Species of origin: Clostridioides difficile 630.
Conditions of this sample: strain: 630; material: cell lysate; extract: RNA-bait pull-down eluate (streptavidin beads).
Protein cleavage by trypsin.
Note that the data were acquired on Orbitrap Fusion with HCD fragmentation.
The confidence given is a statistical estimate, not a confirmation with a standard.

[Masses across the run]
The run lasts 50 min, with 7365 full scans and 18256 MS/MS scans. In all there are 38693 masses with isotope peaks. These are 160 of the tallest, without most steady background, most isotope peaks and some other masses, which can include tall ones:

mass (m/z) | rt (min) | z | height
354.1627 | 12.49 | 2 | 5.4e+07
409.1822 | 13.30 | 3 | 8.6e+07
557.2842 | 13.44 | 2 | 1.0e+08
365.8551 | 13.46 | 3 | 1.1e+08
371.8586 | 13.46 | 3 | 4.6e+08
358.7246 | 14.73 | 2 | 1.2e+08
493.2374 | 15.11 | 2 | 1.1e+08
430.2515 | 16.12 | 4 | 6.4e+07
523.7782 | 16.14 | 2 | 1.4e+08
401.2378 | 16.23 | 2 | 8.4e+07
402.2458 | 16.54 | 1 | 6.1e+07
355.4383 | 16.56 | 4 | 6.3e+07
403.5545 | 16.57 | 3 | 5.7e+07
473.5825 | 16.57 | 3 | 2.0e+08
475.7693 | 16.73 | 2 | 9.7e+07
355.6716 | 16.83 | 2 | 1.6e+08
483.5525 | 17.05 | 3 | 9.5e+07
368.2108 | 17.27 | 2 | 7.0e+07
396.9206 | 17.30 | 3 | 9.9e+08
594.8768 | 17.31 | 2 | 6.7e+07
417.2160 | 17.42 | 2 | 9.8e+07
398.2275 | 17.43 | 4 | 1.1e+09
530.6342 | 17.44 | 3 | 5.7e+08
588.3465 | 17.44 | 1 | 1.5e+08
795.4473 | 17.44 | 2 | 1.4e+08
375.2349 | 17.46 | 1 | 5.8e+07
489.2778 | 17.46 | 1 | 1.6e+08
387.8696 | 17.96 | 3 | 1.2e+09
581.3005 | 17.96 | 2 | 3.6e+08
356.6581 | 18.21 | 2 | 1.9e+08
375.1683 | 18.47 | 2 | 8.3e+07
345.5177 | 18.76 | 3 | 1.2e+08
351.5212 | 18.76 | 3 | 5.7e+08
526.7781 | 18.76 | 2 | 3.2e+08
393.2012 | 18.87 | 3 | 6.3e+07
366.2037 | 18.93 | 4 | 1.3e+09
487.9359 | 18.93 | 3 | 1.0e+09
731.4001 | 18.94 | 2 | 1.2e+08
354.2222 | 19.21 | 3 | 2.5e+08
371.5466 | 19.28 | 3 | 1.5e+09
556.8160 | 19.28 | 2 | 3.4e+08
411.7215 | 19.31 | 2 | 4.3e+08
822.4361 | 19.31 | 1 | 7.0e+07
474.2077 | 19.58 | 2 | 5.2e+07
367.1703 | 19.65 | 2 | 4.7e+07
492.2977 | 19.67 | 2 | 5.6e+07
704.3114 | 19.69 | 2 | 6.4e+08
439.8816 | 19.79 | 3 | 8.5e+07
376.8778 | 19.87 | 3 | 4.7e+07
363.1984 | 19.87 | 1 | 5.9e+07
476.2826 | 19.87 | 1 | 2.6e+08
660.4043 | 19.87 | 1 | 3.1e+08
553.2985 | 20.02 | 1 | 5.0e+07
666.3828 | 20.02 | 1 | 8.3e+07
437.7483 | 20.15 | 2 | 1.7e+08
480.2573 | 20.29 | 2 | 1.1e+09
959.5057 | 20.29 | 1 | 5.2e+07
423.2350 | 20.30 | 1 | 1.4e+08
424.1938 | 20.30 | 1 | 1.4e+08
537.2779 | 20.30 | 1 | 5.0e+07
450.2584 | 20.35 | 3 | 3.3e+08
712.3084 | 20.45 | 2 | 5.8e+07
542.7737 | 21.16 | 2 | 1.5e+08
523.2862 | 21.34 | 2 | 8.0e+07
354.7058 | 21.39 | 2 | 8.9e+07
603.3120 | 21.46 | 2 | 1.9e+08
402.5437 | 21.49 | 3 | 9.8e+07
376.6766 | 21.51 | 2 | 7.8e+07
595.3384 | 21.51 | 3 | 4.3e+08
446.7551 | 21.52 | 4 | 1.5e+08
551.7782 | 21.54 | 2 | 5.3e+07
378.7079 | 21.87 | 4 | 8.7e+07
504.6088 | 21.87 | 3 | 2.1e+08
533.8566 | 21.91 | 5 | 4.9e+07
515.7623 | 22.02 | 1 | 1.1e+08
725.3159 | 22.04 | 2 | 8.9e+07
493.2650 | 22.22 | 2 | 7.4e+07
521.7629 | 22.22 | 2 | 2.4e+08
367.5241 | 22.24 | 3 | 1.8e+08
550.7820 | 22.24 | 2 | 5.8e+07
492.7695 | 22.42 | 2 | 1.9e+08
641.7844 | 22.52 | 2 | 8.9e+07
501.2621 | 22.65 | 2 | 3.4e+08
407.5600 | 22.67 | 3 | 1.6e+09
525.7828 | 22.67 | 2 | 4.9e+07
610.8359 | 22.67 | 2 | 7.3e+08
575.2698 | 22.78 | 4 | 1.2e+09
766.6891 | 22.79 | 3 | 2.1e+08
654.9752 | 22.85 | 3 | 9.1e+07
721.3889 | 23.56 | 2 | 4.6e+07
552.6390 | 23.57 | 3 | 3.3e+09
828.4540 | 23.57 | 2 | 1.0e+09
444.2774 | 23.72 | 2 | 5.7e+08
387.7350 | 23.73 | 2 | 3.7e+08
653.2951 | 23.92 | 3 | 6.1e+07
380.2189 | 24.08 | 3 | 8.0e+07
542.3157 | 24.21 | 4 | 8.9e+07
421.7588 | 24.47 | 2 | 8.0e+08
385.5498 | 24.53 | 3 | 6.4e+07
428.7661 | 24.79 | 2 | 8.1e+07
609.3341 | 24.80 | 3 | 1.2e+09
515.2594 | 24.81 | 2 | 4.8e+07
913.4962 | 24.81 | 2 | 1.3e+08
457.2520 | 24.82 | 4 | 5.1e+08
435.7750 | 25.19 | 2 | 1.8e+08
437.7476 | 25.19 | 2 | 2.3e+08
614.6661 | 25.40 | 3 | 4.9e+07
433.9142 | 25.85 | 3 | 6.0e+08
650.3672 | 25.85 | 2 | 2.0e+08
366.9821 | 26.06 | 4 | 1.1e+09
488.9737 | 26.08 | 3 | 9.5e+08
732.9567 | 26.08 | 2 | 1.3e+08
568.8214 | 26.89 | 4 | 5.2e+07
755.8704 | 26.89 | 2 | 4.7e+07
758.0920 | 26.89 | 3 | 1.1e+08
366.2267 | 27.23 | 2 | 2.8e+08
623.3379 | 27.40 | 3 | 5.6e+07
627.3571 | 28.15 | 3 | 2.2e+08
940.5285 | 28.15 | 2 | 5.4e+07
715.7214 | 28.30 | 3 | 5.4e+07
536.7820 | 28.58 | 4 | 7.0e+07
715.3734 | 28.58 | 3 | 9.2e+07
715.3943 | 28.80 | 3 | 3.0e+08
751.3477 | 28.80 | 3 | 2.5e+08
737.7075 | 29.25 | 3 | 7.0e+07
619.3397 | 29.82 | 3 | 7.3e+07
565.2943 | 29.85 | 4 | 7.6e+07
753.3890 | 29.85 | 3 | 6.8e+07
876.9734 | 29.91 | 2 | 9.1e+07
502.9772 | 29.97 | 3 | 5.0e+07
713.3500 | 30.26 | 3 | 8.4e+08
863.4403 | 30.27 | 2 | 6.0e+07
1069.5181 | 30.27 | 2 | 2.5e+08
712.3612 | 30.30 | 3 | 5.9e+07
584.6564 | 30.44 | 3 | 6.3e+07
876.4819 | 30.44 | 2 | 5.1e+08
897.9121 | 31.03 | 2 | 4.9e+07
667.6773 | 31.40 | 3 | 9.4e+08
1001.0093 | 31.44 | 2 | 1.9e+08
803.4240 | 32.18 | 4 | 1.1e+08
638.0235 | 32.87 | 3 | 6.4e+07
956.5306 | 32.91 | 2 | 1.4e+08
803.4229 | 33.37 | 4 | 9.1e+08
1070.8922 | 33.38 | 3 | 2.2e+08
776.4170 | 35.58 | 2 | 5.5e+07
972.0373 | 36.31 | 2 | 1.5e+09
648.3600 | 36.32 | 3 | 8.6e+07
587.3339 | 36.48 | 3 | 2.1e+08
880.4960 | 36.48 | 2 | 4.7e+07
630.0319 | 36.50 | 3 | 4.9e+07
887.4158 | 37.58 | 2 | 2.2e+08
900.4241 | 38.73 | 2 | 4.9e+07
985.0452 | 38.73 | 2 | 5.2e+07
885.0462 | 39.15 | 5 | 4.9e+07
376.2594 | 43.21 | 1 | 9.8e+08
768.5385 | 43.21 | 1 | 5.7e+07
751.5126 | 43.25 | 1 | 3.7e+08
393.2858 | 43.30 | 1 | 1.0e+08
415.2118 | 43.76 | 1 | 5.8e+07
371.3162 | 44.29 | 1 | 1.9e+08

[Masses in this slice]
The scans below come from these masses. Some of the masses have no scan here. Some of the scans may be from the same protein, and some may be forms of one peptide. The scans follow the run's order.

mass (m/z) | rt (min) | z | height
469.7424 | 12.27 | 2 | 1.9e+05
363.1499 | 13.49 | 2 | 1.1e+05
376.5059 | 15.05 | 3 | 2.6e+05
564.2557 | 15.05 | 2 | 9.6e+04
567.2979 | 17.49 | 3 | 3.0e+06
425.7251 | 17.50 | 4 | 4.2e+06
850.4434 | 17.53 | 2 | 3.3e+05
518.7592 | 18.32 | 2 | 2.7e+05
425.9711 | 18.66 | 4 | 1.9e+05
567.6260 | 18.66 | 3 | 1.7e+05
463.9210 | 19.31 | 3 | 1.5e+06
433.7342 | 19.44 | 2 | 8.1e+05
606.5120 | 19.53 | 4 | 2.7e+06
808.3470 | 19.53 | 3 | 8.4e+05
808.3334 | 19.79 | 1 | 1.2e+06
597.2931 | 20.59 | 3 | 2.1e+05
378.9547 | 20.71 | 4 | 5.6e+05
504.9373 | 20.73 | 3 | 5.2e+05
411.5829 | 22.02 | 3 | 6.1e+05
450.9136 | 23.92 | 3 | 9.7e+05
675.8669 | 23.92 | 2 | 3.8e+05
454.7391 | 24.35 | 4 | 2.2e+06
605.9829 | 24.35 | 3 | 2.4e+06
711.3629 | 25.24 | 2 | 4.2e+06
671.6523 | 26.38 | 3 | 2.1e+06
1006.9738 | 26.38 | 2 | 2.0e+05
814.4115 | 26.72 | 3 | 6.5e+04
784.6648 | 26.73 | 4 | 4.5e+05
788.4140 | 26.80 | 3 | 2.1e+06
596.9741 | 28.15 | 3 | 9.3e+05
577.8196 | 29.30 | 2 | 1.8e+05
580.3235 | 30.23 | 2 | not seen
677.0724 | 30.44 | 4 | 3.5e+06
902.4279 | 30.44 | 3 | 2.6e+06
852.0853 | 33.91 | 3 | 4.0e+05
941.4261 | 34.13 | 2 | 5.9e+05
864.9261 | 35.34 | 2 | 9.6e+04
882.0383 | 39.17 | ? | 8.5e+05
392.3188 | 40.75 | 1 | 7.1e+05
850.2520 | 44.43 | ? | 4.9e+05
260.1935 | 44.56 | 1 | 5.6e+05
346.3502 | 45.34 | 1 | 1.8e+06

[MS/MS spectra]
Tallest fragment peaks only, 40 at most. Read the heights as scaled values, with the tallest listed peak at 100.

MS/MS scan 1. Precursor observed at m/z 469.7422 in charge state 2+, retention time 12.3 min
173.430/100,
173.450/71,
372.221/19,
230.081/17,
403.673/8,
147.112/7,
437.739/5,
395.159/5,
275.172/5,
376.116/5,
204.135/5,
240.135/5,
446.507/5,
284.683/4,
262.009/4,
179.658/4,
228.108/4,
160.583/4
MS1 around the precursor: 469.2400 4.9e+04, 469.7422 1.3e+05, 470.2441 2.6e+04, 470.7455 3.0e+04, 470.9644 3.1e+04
Fragment annotation: 147.11 (y1) | 204.14 (y2) | 275.17 (y3) | 372.22 (y4)
First choice: YM[+15.9949]QKPAGK (85%)
From: Iron-sulfur protein (CD630_09980, Q18AK0)

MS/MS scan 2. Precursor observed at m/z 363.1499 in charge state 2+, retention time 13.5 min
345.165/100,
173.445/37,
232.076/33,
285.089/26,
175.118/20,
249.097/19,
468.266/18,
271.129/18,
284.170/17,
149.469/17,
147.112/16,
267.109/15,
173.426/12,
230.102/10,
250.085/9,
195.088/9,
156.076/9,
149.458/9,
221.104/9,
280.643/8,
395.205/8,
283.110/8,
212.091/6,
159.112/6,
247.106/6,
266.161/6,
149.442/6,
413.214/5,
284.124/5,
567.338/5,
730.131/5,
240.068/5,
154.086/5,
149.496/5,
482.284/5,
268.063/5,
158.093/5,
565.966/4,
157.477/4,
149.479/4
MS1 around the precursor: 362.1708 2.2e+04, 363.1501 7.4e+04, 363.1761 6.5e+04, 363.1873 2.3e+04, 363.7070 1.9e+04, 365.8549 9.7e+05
Fragment annotation: nothing assigned
First choice: none found

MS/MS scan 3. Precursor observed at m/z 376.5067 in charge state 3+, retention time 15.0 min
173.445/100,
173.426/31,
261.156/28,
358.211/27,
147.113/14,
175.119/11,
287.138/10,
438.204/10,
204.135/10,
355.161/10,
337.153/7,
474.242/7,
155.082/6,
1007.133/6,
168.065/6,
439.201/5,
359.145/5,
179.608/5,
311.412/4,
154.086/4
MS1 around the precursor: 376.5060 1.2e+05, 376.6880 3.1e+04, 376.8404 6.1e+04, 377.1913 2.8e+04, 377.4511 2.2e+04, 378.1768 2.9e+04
Fragment annotation: 147.11 (y1) | 204.14 (y2) | 261.16 (y3) | 358.21 (y4) | 179.61 (y4++) | 355.16 (b3-H2O)
First choice: EKDM[+15.9949]YSPGGK (90%)
From: Iron-sulfur protein (CD630_09980, Q18AK0)

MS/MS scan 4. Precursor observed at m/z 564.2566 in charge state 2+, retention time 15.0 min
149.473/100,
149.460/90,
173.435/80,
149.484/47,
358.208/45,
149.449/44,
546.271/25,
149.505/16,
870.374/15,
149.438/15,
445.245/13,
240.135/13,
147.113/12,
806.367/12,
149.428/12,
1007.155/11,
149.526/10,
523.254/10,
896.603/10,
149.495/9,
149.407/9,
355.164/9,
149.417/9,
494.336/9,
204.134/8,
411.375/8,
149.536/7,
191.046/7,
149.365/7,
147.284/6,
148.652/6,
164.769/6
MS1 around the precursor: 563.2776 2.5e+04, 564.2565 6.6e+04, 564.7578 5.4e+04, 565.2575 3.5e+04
The same neutral mass as scan 3, at another charge and at about the same time. Recurring here: scan 3's y1, y2 and y4.
Fragment annotation: 147.11 (y1) | 204.13 (y2) | 358.21 (y4) | 445.25 (y5) | 870.37 (y8) | 806.37 (y8-CH4SO) | 240.14 (b2-H2O) | 355.16 (b3-H2O)
First choice: EKDM[+15.9949]YSPGGK (99%)
From: Iron-sulfur protein (CD630_09980, Q18AK0)

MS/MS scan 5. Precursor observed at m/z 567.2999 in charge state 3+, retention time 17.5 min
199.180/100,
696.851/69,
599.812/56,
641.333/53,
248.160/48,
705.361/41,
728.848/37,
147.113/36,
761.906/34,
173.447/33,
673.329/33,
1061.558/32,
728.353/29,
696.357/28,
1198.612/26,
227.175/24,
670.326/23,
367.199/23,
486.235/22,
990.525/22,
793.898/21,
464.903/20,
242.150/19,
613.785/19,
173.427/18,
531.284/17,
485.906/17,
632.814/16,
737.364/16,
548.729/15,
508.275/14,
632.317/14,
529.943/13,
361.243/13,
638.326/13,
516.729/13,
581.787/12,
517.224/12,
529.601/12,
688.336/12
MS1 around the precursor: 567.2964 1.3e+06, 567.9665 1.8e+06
Fragment annotation: 147.11 (y1) | 248.16 (y2) | 361.24 (y3) | 990.53 (y8) | 1061.56 (y9) | 531.28 (y9++) | 1198.61 (y10) | 599.81 (y10++) | 673.33 (y11++) | 737.36 (y12++) | 793.90 (y13++) | 529.60 (y13+++) | 227.18 (b2) | 670.33 (b11++) | 641.33 (y11-CH4SO++) | 705.36 (y12-CH4SO++) | 728.35 (y12-H2O++) | 728.85 (y12-NH3++) | 761.91 (y13-CH4SO++) | 199.18 (a2) | 242.15 (LQ internal)
First choice: ILQM[+15.9949]HANTREEITK (99%)
From: Elongation factor G (fusA, Q18CF4)

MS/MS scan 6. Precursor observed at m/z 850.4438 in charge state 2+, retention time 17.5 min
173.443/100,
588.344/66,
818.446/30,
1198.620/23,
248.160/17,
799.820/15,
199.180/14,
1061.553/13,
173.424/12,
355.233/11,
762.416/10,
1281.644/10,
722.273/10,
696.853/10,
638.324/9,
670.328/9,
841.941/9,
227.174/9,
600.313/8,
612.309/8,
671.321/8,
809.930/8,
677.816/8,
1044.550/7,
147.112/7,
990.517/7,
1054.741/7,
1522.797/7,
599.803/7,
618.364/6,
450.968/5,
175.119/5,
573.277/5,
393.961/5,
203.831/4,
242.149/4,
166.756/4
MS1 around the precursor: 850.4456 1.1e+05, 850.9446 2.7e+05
Same neutral mass as scan 5, at another charge and at about the same time. The peaks in common include scan 5's b2, b11++, y1, y2, y8, y9, y10 and y10++.
Fragment annotation: 147.11 (y1) | 248.16 (y2) | 990.52 (y8) | 1061.55 (y9) | 1198.62 (y10) | 599.80 (y10++) | 227.17 (b2) | 355.23 (b3) | 670.33 (b11++) | 1281.64 (y11-CH4SO) | 1522.80 (y13-CH4SO) | 199.18 (a2) | 818.45 (prec-CH4SO++)
First choice: ILQM[+15.9949]HANTREEITK (99%)
From: Elongation factor G (fusA, Q18CF4)

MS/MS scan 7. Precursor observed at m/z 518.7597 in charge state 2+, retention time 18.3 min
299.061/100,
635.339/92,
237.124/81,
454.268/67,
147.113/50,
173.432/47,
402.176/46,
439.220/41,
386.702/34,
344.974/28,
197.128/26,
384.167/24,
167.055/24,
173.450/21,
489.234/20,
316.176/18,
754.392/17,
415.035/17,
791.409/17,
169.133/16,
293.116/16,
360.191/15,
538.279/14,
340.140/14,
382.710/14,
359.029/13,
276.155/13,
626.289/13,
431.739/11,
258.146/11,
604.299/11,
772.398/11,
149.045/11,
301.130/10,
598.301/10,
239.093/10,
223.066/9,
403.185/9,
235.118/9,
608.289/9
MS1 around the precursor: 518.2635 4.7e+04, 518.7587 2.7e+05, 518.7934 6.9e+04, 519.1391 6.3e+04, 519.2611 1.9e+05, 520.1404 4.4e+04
Fragment annotation: 147.11 (y1) | 276.16 (y2) | 439.22 (y3) | 635.34 (y5) | 772.40 (y6) | 386.70 (y6++) | 402.18 (b3) | 598.30 (b5) | 258.15 (y2-H2O) | 754.39 (y6-H2O) | 384.17 (b3-H2O) | 237.12 (a2) | 169.13 (PV-CO internal) | 197.13 (PV internal) | 235.12 (HP internal) | 301.13 (YH internal) | 360.19 (PVY internal) | 489.23 (PVYE internal)
First choice: TYHPVYEK (99%)
From: Iron-sulfur protein (CD630_09980, Q18AK0)

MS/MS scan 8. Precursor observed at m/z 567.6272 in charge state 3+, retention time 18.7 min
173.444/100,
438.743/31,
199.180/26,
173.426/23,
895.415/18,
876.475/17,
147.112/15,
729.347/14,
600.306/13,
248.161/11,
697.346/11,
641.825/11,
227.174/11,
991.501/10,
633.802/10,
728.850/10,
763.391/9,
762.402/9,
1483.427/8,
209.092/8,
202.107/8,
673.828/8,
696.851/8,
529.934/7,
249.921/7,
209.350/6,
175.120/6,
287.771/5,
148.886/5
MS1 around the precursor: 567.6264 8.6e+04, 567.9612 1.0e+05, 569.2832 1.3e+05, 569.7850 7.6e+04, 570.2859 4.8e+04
Against scan 5, the neutral mass is about 0.98 Da heavier. Recurring here: that scan's b2, y1 and y2. Shifted by that mass, divided by the ion's charge: that scan's y8 to 991.50, y10++ to 600.31, y11++ to 673.83, y13+++ to 529.93.
Fragment annotation: 147.11 (y1) | 248.16 (y2) | 876.48 (y7) | 438.74 (y7++) | 991.50 (y8) | 600.31 (y10++) | 673.83 (y11++) | 529.93 (y13+++) | 227.17 (b2) | 641.83 (y11-CH4SO++) | 728.85 (y12-H2O++) | 729.35 (y12-NH3++) | 199.18 (a2)
First choice: ILQM[+15.9949]HAN[+0.9840]TREEITK (99%)
From: Elongation factor G (fusA, Q18CF4)

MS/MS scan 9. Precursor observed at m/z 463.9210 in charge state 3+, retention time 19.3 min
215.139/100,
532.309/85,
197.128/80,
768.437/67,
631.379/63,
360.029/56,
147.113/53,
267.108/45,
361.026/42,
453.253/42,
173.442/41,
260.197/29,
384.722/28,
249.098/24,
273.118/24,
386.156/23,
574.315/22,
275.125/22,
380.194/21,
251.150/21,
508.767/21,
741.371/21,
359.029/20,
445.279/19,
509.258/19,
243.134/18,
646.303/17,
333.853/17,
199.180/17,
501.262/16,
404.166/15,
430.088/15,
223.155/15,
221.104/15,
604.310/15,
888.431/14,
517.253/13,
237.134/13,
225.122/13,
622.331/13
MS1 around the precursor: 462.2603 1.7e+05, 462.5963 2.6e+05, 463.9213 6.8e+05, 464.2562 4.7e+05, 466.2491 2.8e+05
Fragment annotation: 147.11 (y1) | 260.20 (y2) | 445.28 (y4) | 532.31 (y5) | 631.38 (y6) | 768.44 (y7) | 384.72 (y7++) | 453.25 (y8++) | 574.32 (y10++) | 243.13 (b2) | 380.19 (b6++) | 508.77 (y9-H2O++) | 509.26 (y9-NH3++) | 225.12 (b2-H2O) | 604.31 (b5-H2O) | 741.37 (b6-H2O) | 215.14 (a2) | 237.13 (HV internal) | 249.10 (EH-H2O internal) | 267.11 (EH internal) | 273.12 (SGQ internal) | 275.13 (HH internal) | 386.16 (EHH-H2O internal) | 404.17 (EHH internal) | 517.25 (IEHH internal)
First choice: ELIEHHVSGQLK (99%)
From: Iron-sulfur protein (CD630_09980, Q18AK0)

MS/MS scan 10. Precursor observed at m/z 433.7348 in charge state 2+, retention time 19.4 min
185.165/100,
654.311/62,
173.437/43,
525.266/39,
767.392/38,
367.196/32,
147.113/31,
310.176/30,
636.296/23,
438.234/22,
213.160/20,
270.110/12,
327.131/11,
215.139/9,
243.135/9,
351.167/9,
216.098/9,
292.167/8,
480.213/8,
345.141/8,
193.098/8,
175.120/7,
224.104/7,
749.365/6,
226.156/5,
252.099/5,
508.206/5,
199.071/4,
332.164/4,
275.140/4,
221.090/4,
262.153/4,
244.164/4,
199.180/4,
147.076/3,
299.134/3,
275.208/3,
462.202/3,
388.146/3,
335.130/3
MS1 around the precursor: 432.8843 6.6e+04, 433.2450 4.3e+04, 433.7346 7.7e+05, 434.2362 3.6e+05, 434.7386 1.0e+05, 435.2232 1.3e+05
Fragment annotation: 147.11 (y1) | 310.18 (y2) | 367.20 (y3) | 438.23 (y4) | 525.27 (y5) | 654.31 (y6) | 767.39 (y7) | 213.16 (b2) | 292.17 (y2-H2O) | 636.30 (y6-H2O) | 185.17 (a2) | 193.10 (GY-CO internal) | 215.14 (LE-CO internal) | 216.10 (SAG internal) | 221.09 (GY internal) | 243.14 (LE internal) | 345.14 (ESAG internal)
First choice: VLESAGYK (99%)
From: Iron-sulfur protein (CD630_09980, Q18AK0)

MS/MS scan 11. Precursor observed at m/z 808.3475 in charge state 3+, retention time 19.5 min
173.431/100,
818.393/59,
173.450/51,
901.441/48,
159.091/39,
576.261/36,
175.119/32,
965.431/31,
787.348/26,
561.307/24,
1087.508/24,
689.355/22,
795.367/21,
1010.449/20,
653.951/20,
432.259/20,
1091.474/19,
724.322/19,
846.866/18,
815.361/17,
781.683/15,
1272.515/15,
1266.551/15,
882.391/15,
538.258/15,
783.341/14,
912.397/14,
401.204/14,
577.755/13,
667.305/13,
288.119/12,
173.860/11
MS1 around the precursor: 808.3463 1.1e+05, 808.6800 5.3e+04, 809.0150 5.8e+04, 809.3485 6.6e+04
Fragment annotation: 175.12 (y1) | 432.26 (y3) | 561.31 (y4) | 689.36 (y5) | 818.39 (y6) | 965.43 (y7) | 576.26 (y8++) | 1266.55 (y9) | 401.20 (b4) | 538.26 (b5) | 667.31 (b6) | 724.32 (b7) | 795.37 (b8) | 882.39 (b9) | 1010.45 (b10) | 1272.52 (b12) | 901.44 (y7-CH4SO) | 288.12 (GET internal) | 159.09 (imm. W)
First choice: IGETHEGASQM[+15.9949]DWM[+15.9949]EQEKER (99%)
From: Elongation factor G (fusA, Q18CF4)

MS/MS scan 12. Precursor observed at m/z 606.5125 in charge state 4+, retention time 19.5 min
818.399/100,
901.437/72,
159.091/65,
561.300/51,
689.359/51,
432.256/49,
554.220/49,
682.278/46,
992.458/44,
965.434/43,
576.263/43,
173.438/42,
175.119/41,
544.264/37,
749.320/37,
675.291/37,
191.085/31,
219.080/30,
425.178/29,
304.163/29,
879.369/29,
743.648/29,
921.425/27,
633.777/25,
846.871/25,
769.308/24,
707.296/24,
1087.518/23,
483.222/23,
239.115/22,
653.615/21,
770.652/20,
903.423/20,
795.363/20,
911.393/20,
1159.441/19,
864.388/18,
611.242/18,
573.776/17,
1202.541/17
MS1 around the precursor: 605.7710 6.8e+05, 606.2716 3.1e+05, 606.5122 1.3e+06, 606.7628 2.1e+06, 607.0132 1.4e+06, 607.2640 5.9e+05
Same neutral mass as scan 11, at another charge and at about the same time. Shared peaks include scan 11's b8, y1, y3, y4, y5, y6, y7 and y8++.
Fragment annotation: 175.12 (y1) | 304.16 (y2) | 432.26 (y3) | 561.30 (y4) | 689.36 (y5) | 818.40 (y6) | 965.43 (y7) | 483.22 (y7++) | 576.26 (y8++) | 633.78 (y9++) | 707.30 (y10++) | 770.65 (y19+++) | 795.36 (b8) | 901.44 (y7-CH4SO) | 1087.52 (y8-CH4SO) | 544.26 (y8-CH4SO++) | 1202.54 (y9-CH4SO) | 675.29 (y10-CH4SO++) | 864.39 (b9-H2O) | 239.12 (TH internal) | 425.18 (GETH internal) | 159.09 (imm. W)
First choice: IGETHEGASQM[+15.9949]DWM[+15.9949]EQEKER (99%)
From: Elongation factor G (fusA, Q18CF4)

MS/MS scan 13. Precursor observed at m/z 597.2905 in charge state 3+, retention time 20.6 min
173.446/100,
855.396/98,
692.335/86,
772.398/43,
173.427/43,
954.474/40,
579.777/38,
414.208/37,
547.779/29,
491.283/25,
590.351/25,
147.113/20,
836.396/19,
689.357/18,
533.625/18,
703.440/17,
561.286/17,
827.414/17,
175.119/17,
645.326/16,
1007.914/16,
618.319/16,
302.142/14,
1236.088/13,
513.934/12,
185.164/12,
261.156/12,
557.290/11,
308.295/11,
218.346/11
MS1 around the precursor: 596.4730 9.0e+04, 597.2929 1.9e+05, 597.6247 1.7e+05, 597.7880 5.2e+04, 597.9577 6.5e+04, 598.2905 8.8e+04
Fragment annotation: 147.11 (y1) | 261.16 (y2) | 618.32 (y5) | 689.36 (y6) | 836.40 (y7) | 692.34 (b6) | 855.40 (b7) | 954.47 (b8) | 772.40 (y7-CH4SO)
First choice: SGIRYDYVM[+15.9949]ADKNNK (99%)
From: Iron-sulfur protein (CD630_09980, Q18AK0)

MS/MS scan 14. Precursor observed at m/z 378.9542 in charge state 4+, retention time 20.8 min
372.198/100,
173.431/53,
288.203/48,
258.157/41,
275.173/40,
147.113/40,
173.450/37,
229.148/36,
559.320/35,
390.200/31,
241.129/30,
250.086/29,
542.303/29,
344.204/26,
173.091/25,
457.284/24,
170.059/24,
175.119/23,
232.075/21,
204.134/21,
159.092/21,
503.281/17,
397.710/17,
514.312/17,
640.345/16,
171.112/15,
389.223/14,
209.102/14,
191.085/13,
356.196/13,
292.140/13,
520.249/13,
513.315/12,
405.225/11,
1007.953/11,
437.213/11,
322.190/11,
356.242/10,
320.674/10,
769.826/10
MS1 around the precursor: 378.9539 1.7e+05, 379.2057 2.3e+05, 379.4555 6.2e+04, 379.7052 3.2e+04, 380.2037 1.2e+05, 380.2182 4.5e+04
Fragment annotation: 147.11 (y1) | 204.13 (y2) | 275.17 (y3) | 390.20 (y4) | 503.28 (y5) | 640.35 (y6) | 320.67 (y6++) | 356.20 (y7++) | 258.16 (b2) | 372.20 (b3) | 542.30 (b5) | 241.13 (b2-NH3) | 344.20 (a3) | 514.31 (a5) | 171.11 (IG internal) | 209.10 (AH internal) | 437.21 (AHID internal)
First choice: TRNIGIM[+15.9949]AHIDAGK (99%)
From: Elongation factor G (fusA, Q18CF4)

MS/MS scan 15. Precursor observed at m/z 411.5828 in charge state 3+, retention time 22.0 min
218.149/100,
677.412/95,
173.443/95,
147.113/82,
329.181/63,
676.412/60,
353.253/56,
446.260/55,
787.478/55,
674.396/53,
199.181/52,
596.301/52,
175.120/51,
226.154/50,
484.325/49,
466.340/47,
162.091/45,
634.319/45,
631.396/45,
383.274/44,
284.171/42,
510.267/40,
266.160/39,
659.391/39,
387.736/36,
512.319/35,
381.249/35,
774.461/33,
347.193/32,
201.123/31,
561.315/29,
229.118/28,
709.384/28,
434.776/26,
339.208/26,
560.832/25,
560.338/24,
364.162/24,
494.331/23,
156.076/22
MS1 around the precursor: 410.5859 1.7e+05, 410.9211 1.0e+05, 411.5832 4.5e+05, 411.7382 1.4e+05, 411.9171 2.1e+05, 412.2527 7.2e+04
Fragment annotation: 147.11 (y1) | 218.15 (y2) | 347.19 (y3) | 446.26 (y4) | 560.34 (y9++) | 383.27 (b3) | 512.32 (b4) | 659.39 (b5) | 787.48 (b6) | 201.12 (y2-NH3) | 329.18 (y3-H2O) | 434.78 (b7-H2O++) | 199.18 (a2) | 484.33 (a4) | 631.40 (a5) | 561.32 (REFK internal)
First choice: LLREFKVEAK (99%)
From: Elongation factor G (fusA, Q18CF4)

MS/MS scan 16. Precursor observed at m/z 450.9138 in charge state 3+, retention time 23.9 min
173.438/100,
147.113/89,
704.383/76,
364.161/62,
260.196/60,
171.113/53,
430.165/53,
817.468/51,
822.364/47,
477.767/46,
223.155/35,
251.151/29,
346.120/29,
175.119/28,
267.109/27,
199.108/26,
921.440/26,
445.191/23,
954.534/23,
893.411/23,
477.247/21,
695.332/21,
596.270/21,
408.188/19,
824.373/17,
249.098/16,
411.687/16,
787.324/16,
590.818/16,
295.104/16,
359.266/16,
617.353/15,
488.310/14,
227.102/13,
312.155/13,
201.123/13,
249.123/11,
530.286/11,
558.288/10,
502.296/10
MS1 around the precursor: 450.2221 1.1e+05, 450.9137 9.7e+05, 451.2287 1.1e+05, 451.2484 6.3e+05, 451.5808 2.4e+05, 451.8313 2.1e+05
Fragment annotation: 147.11 (y1) | 260.20 (y2) | 359.27 (y3) | 488.31 (y4) | 617.35 (y5) | 704.38 (y6) | 817.47 (y7) | 954.53 (y8) | 477.77 (y8++) | 590.82 (y10++) | 171.11 (b2) | 364.16 (PEH internal) | 445.19 (SEEV internal) | 477.25 (PEHI internal)
First choice: VAPEHISEEVLK (99%)
From: Iron-sulfur protein (CD630_09980, Q18AK0)

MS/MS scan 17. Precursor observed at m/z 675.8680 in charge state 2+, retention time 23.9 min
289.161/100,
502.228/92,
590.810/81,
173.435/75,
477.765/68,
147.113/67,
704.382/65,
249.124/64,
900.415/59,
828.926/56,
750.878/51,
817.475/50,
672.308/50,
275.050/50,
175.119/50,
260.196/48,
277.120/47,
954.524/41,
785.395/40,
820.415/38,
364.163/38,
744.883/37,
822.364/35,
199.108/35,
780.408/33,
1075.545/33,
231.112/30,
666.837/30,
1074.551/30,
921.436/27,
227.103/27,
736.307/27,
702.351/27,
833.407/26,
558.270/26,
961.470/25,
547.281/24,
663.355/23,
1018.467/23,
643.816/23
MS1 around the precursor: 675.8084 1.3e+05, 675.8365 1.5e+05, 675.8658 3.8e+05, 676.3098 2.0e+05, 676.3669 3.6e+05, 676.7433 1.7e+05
Same neutral mass as scan 16, in a different charge state and at about the same time. Recurring here: scan 16's y1, y2, y6, y7, y8, y8++ and y10++.
Fragment annotation: 147.11 (y1) | 260.20 (y2) | 704.38 (y6) | 817.48 (y7) | 954.52 (y8) | 477.77 (y8++) | 590.81 (y10++) | 364.16 (PEH internal)
First choice: VAPEHISEEVLK (99%)
From: Iron-sulfur protein (CD630_09980, Q18AK0)

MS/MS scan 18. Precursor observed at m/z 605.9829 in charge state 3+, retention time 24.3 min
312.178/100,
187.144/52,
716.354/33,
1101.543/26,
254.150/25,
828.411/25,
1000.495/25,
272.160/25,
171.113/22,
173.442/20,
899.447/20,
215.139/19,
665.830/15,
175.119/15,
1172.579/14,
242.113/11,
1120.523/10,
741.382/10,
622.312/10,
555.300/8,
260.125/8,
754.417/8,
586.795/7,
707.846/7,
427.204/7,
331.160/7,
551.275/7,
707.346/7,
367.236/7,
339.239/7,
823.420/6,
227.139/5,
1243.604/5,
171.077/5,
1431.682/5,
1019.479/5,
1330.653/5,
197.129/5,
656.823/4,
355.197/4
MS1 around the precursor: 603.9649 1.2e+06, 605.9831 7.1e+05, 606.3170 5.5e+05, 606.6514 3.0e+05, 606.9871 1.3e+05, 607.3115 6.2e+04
Fragment annotation: 175.12 (y1) | 312.18 (y2) | 427.20 (y3) | 555.30 (y4) | 741.38 (y5) | 828.41 (y6) | 899.45 (y7) | 1000.50 (y8) | 1101.54 (y9) | 551.28 (y9++) | 1172.58 (y10) | 586.80 (y10++) | 622.31 (y11++) | 1330.65 (y12) | 665.83 (y12++) | 716.35 (y13++) | 823.42 (y15++) | 171.11 (b2) | 272.16 (b3) | 656.82 (y12-H2O++) | 707.35 (y13-H2O++) | 254.15 (b3-H2O) | 367.24 (b4-H2O) | 187.14 (IT-CO internal) | 197.13 (IT-H2O internal) | 215.14 (IT internal) | 242.11 (TSA-H2O internal) | 260.13 (TSA internal) | 331.16 (TSAA internal) | 707.85 (y13-H2O++ isotope)
First choice: GITITSAATTASWKDHR (99%)
From: Elongation factor G (fusA, Q18CF4)

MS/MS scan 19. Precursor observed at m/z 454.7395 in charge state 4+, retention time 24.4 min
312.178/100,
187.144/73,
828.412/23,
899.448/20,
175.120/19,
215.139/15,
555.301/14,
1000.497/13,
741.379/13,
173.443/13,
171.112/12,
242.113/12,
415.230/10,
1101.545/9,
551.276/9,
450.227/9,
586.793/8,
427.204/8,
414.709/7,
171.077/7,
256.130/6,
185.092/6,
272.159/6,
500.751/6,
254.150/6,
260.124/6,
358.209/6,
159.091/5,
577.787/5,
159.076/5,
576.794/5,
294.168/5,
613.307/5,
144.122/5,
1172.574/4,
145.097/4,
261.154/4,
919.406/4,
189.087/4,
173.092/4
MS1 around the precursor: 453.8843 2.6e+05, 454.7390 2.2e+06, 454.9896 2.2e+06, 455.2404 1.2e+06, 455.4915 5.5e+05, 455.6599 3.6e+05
Same neutral mass as scan 18, in a different charge state and at about the same time. Recurring here: scan 18's y5, y6, y7, y8, y9, y9++, y10 and y10++.
Fragment annotation: 175.12 (y1) | 312.18 (y2) | 427.20 (y3) | 555.30 (y4) | 741.38 (y5) | 828.41 (y6) | 414.71 (y6++) | 899.45 (y7) | 450.23 (y7++) | 1000.50 (y8) | 500.75 (y8++) | 1101.55 (y9) | 551.28 (y9++) | 1172.57 (y10) | 586.79 (y10++) | 171.11 (b2) | 272.16 (b3) | 294.17 (y2-H2O) | 577.79 (y10-H2O++) | 613.31 (y11-H2O++) | 254.15 (b3-H2O) | 145.10 (AT-CO internal) | 159.08 (SA internal) | 171.08 (TS-H2O internal) | 173.09 (AT internal) | 187.14 (IT-CO internal) | 189.09 (TS internal) | 215.14 (IT internal) | 242.11 (TSA-H2O internal) | 260.12 (TSA internal) | 159.09 (imm. W)
First choice: GITITSAATTASWKDHR (99%)
From: Elongation factor G (fusA, Q18CF4)

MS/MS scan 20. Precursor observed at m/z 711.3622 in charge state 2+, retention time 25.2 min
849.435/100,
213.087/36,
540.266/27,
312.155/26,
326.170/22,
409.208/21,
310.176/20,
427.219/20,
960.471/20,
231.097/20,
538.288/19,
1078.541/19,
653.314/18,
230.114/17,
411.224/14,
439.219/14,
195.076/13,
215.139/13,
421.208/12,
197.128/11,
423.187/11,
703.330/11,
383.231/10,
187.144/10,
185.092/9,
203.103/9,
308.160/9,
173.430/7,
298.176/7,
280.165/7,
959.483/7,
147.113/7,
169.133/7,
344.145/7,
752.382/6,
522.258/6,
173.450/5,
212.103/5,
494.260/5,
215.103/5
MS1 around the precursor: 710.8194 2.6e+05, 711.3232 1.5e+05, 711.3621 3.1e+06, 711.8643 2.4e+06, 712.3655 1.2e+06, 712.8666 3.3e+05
Fragment annotation: 147.11 (y1) | 310.18 (y2) | 439.22 (y3) | 538.29 (y4) | 653.31 (y5) | 752.38 (y6) | 849.44 (y7) | 1078.54 (y9) | 231.10 (b2) | 421.21 (y3-H2O) | 959.48 (y8-H2O) | 960.47 (y8-NH3) | 213.09 (b2-H2O) | 326.17 (b3-H2O) | 427.22 (b4-H2O) | 203.10 (a2) | 169.13 (PV-CO internal) | 187.14 (TI-CO internal) | 197.13 (PV internal) | 212.10 (TQ-H2O internal) | 215.10 (VD internal) | 215.14 (TI internal) | 230.11 (TQ internal) | 312.16 (PVD internal) | 344.15 (DVE internal) | 411.22 (PVDV internal) | 540.27 (PVDVE internal) | 703.33 (PVDVEY internal)
First choice: ETITQPVDVEYK (99%)
From: Elongation factor G (fusA, Q18CF4)

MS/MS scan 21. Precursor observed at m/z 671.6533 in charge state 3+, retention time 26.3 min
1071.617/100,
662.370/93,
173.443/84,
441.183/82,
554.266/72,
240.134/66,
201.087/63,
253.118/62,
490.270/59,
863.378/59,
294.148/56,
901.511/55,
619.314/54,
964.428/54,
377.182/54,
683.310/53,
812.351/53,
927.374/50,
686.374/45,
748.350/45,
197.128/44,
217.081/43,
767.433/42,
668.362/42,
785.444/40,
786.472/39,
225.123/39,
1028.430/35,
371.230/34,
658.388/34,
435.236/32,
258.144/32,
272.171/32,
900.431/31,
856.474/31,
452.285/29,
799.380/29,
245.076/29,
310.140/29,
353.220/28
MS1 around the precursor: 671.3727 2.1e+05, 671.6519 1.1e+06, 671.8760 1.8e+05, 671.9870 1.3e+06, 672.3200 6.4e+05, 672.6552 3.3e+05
Fragment annotation: 294.15 (y2) | 441.18 (y3) | 554.27 (y4) | 683.31 (y5) | 812.35 (y6) | 927.37 (y7) | 1028.43 (y8) | 258.14 (b2) | 371.23 (b3) | 686.37 (b6) | 785.44 (b7) | 856.47 (b8) | 377.18 (y3-CH4SO) | 490.27 (y4-CH4SO) | 619.31 (y5-CH4SO) | 748.35 (y6-CH4SO) | 863.38 (y7-CH4SO) | 964.43 (y8-CH4SO) | 240.13 (b2-H2O) | 353.22 (b3-H2O) | 452.29 (b4-H2O) | 668.36 (b6-H2O) | 767.43 (b7-H2O) | 201.09 (AE internal) | 217.08 (ES internal) | 245.08 (DE internal)
First choice: EKLVESVAETDEELM[+15.9949]M[+15.9949]K (99%)
From: Elongation factor G (fusA, Q18CF4)

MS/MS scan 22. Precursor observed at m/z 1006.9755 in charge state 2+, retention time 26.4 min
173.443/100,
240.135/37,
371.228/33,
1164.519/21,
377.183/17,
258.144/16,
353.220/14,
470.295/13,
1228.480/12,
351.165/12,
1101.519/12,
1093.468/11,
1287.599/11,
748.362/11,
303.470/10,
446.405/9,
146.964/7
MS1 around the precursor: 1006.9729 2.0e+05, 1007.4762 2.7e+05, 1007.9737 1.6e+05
Fragment annotation: 258.14 (b2) | 371.23 (b3) | 470.30 (b4) | 377.18 (y3-CH4SO) | 1093.47 (y9-CH4SO) | 240.14 (b2-H2O) | 353.22 (b3-H2O)
First choice: EKLVESVAETDEELM[+15.9949]M[+15.9949]K (60%)
From: Elongation factor G (fusA, Q18CF4), if the peptide is right

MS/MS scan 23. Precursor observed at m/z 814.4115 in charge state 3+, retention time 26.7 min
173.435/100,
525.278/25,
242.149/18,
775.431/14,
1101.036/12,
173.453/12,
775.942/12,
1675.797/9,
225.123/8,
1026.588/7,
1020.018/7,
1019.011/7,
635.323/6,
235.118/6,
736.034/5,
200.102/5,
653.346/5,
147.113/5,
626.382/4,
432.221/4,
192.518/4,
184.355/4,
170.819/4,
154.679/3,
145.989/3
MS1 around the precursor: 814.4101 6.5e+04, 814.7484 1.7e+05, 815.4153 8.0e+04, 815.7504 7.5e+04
Fragment annotation: 147.11 (y1) | 525.28 (y5) | 775.43 (y14++) | 1019.01 (y18++) | 242.15 (b2) | 635.32 (y6-H2O) | 225.12 (b2-NH3)
First choice: IQYDEQDPFRGNIIVQPHGSK (90%)
From: Iron-sulfur protein (CD630_09980, Q18AK0)

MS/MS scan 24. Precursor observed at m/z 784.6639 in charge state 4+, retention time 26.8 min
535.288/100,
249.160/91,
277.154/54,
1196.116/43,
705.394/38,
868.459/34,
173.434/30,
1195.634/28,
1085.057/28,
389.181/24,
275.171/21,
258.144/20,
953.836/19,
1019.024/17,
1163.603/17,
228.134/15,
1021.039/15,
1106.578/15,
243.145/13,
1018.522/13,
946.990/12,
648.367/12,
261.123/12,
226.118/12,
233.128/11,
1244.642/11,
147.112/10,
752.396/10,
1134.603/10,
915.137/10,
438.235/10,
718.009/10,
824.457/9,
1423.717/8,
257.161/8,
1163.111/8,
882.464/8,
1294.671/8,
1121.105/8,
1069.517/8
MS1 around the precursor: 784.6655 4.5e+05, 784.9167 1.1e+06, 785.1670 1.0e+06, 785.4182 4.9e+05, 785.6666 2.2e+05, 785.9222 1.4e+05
Fragment annotation: 147.11 (y1) | 275.17 (y2) | 438.24 (y3) | 535.29 (y4) | 648.37 (y5) | 705.39 (y6) | 868.46 (y7) | 1018.52 (y17++) | 953.84 (y24+++) | 277.15 (b2) | 1085.06 (b18++) | 1134.60 (b19++) | 1244.64 (b21++) | 257.16 (y2-H2O) | 258.14 (y2-NH3) | 249.16 (a2) | 228.13 (VQ internal) | 233.13 (PY-CO internal) | 243.15 (NK internal) | 261.12 (PY internal) | 389.18 (PYQ internal) | 1019.02 (y17++ isotope)
First choice: YLVQNKPEKPLSREELDEVYGLPYQK (90%)
From: Iron-sulfur protein (CD630_09980, Q18AK0)

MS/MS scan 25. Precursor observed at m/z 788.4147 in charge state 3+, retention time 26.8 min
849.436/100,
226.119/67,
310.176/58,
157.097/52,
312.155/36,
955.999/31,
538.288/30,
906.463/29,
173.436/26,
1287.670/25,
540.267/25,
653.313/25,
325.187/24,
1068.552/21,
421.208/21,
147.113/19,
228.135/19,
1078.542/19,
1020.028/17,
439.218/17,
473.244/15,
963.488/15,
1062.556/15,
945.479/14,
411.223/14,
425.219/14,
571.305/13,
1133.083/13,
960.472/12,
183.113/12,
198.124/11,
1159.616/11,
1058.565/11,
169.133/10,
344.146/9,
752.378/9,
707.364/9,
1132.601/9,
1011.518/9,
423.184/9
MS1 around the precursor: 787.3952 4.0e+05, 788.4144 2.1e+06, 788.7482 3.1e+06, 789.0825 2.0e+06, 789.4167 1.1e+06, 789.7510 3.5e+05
Compared with scan 20, this peptide measures about 941.51 Da heavier. The peaks in common include that scan's y1, y2, y3, y4, y5, y6, y7 and y9.
Fragment annotation: 147.11 (y1) | 310.18 (y2) | 439.22 (y3) | 538.29 (y4) | 653.31 (y5) | 752.38 (y6) | 849.44 (y7) | 425.22 (y7++) | 1078.54 (y9) | 906.46 (y15++) | 956.00 (y16++) | 1020.03 (y17++) | 1068.55 (y18++) | 157.10 (b2) | 228.14 (b3) | 325.19 (b4) | 421.21 (y3-H2O) | 960.47 (y8-NH3) | 1011.52 (y17-NH3++) | 198.12 (PQ-CO internal) | 226.12 (PQ internal) | 312.16 (PVD internal) | 344.15 (DVE internal) | 411.22 (PVDV internal) | 540.27 (PVDVE internal)
First choice: VGAPQVAYRETITQPVDVEYK (99%)
From: Elongation factor G (fusA, Q18CF4)

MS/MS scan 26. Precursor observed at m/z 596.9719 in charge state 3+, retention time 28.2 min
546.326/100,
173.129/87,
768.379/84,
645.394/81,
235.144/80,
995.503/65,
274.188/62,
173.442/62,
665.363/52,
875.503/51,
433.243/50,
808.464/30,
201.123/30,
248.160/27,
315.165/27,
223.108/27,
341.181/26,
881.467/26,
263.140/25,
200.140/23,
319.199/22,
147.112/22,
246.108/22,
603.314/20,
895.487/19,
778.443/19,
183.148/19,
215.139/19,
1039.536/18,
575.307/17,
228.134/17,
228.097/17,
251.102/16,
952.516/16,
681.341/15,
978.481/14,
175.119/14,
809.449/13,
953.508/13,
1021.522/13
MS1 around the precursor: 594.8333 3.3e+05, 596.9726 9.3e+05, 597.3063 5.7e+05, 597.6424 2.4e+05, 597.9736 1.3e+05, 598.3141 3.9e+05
Fragment annotation: 147.11 (y1) | 248.16 (y2) | 319.20 (y3) | 433.24 (y4) | 546.33 (y5) | 645.39 (y6) | 808.46 (y7) | 895.49 (y8) | 952.52 (y9) | 1039.54 (y10) | 263.14 (b2) | 1021.52 (y10-H2O) | 603.31 (b6-H2O) | 235.14 (a2) | 228.10 (SGT-H2O internal) | 246.11 (SGT internal)
First choice: VYSGTLESGSYVLNATK (99%)
From: Elongation factor G (fusA, Q18CF4)

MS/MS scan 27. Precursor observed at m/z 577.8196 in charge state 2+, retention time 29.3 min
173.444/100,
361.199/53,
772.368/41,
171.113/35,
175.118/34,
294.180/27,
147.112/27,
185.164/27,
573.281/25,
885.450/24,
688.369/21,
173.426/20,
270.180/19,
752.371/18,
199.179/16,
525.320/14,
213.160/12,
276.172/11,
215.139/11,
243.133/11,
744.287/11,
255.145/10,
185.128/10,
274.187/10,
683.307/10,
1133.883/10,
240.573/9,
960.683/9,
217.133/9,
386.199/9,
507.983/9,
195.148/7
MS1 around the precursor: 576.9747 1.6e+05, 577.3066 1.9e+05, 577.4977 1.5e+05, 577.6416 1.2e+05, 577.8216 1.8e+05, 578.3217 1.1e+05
Fragment annotation: 175.12 (y1) | 361.20 (y2) | 573.28 (y4) | 772.37 (y6) | 885.45 (y7) | 270.18 (b3)
First choice: VGIIAQPDWR (99%)
From: Iron-sulfur protein (CD630_09980, Q18AK0)

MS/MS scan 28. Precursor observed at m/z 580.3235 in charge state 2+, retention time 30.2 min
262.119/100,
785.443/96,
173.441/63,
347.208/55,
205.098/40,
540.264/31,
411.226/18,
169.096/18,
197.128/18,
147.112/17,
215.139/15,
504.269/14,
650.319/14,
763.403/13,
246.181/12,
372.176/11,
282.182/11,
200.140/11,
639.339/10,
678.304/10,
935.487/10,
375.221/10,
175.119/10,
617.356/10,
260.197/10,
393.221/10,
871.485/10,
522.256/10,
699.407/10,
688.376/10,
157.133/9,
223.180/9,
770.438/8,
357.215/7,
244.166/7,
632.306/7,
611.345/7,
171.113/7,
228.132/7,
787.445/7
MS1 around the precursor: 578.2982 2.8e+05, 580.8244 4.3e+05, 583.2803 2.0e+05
Fragment annotation: 147.11 (y1) | 246.18 (y2) | 375.22 (y3) | 504.27 (y4) | 617.36 (y5) | 688.38 (y6) | 785.44 (y7) | 393.22 (y7++) | 205.10 (b2) | 262.12 (b3) | 357.22 (y3-H2O) | 169.10 (PA internal) | 171.11 (GI internal) | 228.13 (GGI internal) | 282.18 (IPA internal) | 372.18 (IEE internal) | 411.23 (PAIE internal) | 540.26 (PAIEE internal) | 639.34 (PAIEEV internal)
First choice: FGGIPAIEEVK (99%)
From: Iron-sulfur protein (CD630_09980, Q18AK0)

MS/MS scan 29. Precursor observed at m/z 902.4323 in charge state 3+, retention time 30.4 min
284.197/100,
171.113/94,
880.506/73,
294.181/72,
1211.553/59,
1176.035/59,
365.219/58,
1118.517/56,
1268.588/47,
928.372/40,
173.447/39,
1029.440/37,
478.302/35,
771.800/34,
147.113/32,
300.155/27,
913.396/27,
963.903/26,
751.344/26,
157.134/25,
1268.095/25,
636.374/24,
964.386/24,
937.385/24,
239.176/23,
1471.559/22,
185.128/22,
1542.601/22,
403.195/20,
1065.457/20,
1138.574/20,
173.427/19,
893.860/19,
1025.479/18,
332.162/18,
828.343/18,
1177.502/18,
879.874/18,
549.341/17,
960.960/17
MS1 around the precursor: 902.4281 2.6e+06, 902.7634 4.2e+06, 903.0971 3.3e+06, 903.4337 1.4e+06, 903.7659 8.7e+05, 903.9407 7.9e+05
Fragment annotation: 147.11 (y1) | 294.18 (y2) | 365.22 (y3) | 478.30 (y4) | 549.34 (y5) | 636.37 (y6) | 1138.57 (y10) | 960.96 (y17++) | 1025.48 (y18++) | 1118.52 (y20++) | 1176.04 (y21++) | 1211.55 (y22++) | 1268.10 (y23++) | 171.11 (b2) | 284.20 (b3) | 913.40 (b17++) | 157.13 (LA-CO internal) | 185.13 (LA internal) | 300.16 (LAD internal) | 332.16 (PFS internal) | 403.20 (PFSA internal) | 1268.59 (y23++ isotope)
First choice: GILADGEEAERHSSDEEPFSALAFK (99%)
From: Elongation factor G (fusA, Q18CF4)

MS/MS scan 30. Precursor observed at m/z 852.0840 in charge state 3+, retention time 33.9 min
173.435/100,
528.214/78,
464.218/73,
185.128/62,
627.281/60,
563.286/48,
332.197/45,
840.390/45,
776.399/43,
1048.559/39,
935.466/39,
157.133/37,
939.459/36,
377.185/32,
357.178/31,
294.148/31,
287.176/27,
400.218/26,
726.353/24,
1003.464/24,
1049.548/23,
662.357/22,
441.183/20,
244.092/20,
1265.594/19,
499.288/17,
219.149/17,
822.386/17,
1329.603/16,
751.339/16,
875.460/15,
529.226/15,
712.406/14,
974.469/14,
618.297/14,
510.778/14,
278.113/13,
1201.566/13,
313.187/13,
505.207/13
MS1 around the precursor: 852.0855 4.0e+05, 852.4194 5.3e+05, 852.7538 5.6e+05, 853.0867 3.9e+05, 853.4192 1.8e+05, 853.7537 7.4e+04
Fragment annotation: 441.18 (y3) | 528.21 (y4) | 627.28 (y5) | 726.35 (y6) | 840.39 (y7) | 1003.46 (y8) | 185.13 (b2) | 332.20 (b3) | 935.47 (b8) | 1048.56 (b9) | 776.40 (b14++) | 822.39 (y7-H2O) | 157.13 (a2) | 244.09 (GAD internal) | 278.11 (YN internal) | 313.19 (NVV internal) | 357.18 (LGAD internal) | 377.19 (YNV internal) | 400.22 (NVVS internal) | 505.21 (NKM[+15.9949]D internal)
First choice: IAFVNKM[+15.9949]DILGADFYNVVSMM[+31.9898]K (25%) / IAFVNKM[+15.9949]DILGADFYNVVSM[+31.9898]MK (15%)
From: Elongation factor G (fusA, Q18CF4), if the peptide is right

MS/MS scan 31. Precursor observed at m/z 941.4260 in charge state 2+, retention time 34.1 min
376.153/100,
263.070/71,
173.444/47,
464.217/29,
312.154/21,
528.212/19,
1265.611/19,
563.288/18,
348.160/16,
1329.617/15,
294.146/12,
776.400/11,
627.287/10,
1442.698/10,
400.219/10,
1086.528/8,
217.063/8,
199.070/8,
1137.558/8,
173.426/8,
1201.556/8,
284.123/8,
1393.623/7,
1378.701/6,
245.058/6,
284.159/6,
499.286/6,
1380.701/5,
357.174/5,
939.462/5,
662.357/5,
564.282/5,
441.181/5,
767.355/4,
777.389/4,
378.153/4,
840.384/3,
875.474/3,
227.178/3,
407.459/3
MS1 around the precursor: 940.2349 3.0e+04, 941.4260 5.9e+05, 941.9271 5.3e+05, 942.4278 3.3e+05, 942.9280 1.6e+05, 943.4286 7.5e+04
Fragment annotation: 441.18 (y3) | 528.21 (y4) | 627.29 (y5) | 840.38 (y7) | 1393.62 (y12) | 263.07 (b2) | 376.15 (b3) | 199.07 (b2-CH4SO) | 245.06 (b2-H2O) | 312.15 (b3-CH4SO) | 348.16 (a3) | 357.17 (LGAD internal) | 400.22 (NVVS internal)
First choice: M[+15.9949]DILGADFYNVVSMM[+31.9898]K (20%) / M[+15.9949]DILGADFYNVVSM[+31.9898]MK (15%)
From: Elongation factor G (fusA, Q18CF4), if the peptide is right

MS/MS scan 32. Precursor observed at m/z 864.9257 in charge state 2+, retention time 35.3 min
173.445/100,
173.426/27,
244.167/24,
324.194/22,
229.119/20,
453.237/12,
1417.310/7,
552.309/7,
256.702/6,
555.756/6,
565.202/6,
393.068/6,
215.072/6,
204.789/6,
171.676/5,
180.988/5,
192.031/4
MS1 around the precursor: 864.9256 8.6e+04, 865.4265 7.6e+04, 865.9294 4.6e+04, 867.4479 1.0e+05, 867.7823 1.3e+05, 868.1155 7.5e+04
Fragment annotation: 244.17 (y2) | 324.19 (b3) | 453.24 (b4) | 552.31 (b5)
First choice: [-17.0265]-QIVEVANALNDGYDPK (90%)
From: Iron-sulfur protein (CD630_09980, Q18AK0)

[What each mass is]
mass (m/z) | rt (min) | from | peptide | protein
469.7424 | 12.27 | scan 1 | YM[+15.9949]QKPAGK | Iron-sulfur protein (Q18AK0)
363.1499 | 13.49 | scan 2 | no label | -
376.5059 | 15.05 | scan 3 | EKDM[+15.9949]YSPGGK | Iron-sulfur protein (Q18AK0)
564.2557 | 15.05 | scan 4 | EKDM[+15.9949]YSPGGK | Iron-sulfur protein (Q18AK0)
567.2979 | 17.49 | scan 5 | ILQM[+15.9949]HANTREEITK | fusA
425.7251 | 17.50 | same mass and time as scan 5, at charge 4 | ILQM[+15.9949]HANTREEITK | fusA
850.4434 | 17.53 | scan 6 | ILQM[+15.9949]HANTREEITK | fusA
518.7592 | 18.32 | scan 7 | TYHPVYEK | Iron-sulfur protein (Q18AK0)
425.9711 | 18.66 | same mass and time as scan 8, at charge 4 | ILQM[+15.9949]HAN[+0.9840]TREEITK | fusA
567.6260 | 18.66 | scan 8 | ILQM[+15.9949]HAN[+0.9840]TREEITK | fusA
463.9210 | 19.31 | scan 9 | ELIEHHVSGQLK | Iron-sulfur protein (Q18AK0)
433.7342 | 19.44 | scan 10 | VLESAGYK | Iron-sulfur protein (Q18AK0)
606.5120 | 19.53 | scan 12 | IGETHEGASQM[+15.9949]DWM[+15.9949]EQEKER | fusA
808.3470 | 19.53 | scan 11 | IGETHEGASQM[+15.9949]DWM[+15.9949]EQEKER | fusA
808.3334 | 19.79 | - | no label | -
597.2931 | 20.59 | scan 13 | SGIRYDYVM[+15.9949]ADKNNK | Iron-sulfur protein (Q18AK0)
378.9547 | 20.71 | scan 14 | TRNIGIM[+15.9949]AHIDAGK | fusA
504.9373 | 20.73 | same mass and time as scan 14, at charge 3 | TRNIGIM[+15.9949]AHIDAGK | fusA
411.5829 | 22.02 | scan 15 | LLREFKVEAK | fusA
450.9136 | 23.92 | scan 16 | VAPEHISEEVLK | Iron-sulfur protein (Q18AK0)
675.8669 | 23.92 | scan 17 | VAPEHISEEVLK | Iron-sulfur protein (Q18AK0)
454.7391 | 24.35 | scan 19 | GITITSAATTASWKDHR | fusA
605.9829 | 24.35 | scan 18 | GITITSAATTASWKDHR | fusA
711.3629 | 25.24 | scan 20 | ETITQPVDVEYK | fusA
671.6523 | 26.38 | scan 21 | EKLVESVAETDEELM[+15.9949]M[+15.9949]K | fusA
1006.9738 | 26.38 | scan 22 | EKLVESVAETDEELM[+15.9949]M[+15.9949]K (uncertain) | fusA, if the peptide is right
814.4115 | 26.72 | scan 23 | IQYDEQDPFRGNIIVQPHGSK | Iron-sulfur protein (Q18AK0)
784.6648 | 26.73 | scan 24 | YLVQNKPEKPLSREELDEVYGLPYQK | Iron-sulfur protein (Q18AK0)
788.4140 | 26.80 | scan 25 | VGAPQVAYRETITQPVDVEYK | fusA
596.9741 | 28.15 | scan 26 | VYSGTLESGSYVLNATK | fusA
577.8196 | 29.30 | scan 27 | VGIIAQPDWR | Iron-sulfur protein (Q18AK0)
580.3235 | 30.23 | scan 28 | FGGIPAIEEVK | Iron-sulfur protein (Q18AK0)
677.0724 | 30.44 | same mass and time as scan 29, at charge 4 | GILADGEEAERHSSDEEPFSALAFK | fusA
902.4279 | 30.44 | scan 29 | GILADGEEAERHSSDEEPFSALAFK | fusA
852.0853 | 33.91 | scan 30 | IAFVNKM[+15.9949]DILGADFYNVVSMM[+31.9898]K (only a guess) | fusA, if the peptide is right
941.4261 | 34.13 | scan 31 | M[+15.9949]DILGADFYNVVSMM[+31.9898]K (only a guess) | fusA, if the peptide is right
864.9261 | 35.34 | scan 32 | [-17.0265]-QIVEVANALNDGYDPK | Iron-sulfur protein (Q18AK0)
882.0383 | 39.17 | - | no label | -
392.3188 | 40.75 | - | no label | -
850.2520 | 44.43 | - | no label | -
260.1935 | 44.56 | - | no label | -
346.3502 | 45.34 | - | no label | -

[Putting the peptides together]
- Scans 1, 3, 4, 7, 9, 10, 13, 16, 17, 23, 24, 27, 28 and 32: 12 peptides of Iron-sulfur protein (CD630_09980, Q18AK0). These scans cover residues 45-62, 99-108, 176-191, 235-300, 416-430 and 434-465 of its 644 residues.
- Scans 5, 6, 8, 11, 12, 14, 15, 18, 19, 20, 21, 25, 26 and 29: 10 peptides of Elongation factor G (fusA, Q18CF4). These scans cover residues 10-23, 40-76, 212-228, 289-313, 328-344, 353-366 and 463-493 of its 688 residues. Scans 22, 30 and 31 may belong here too.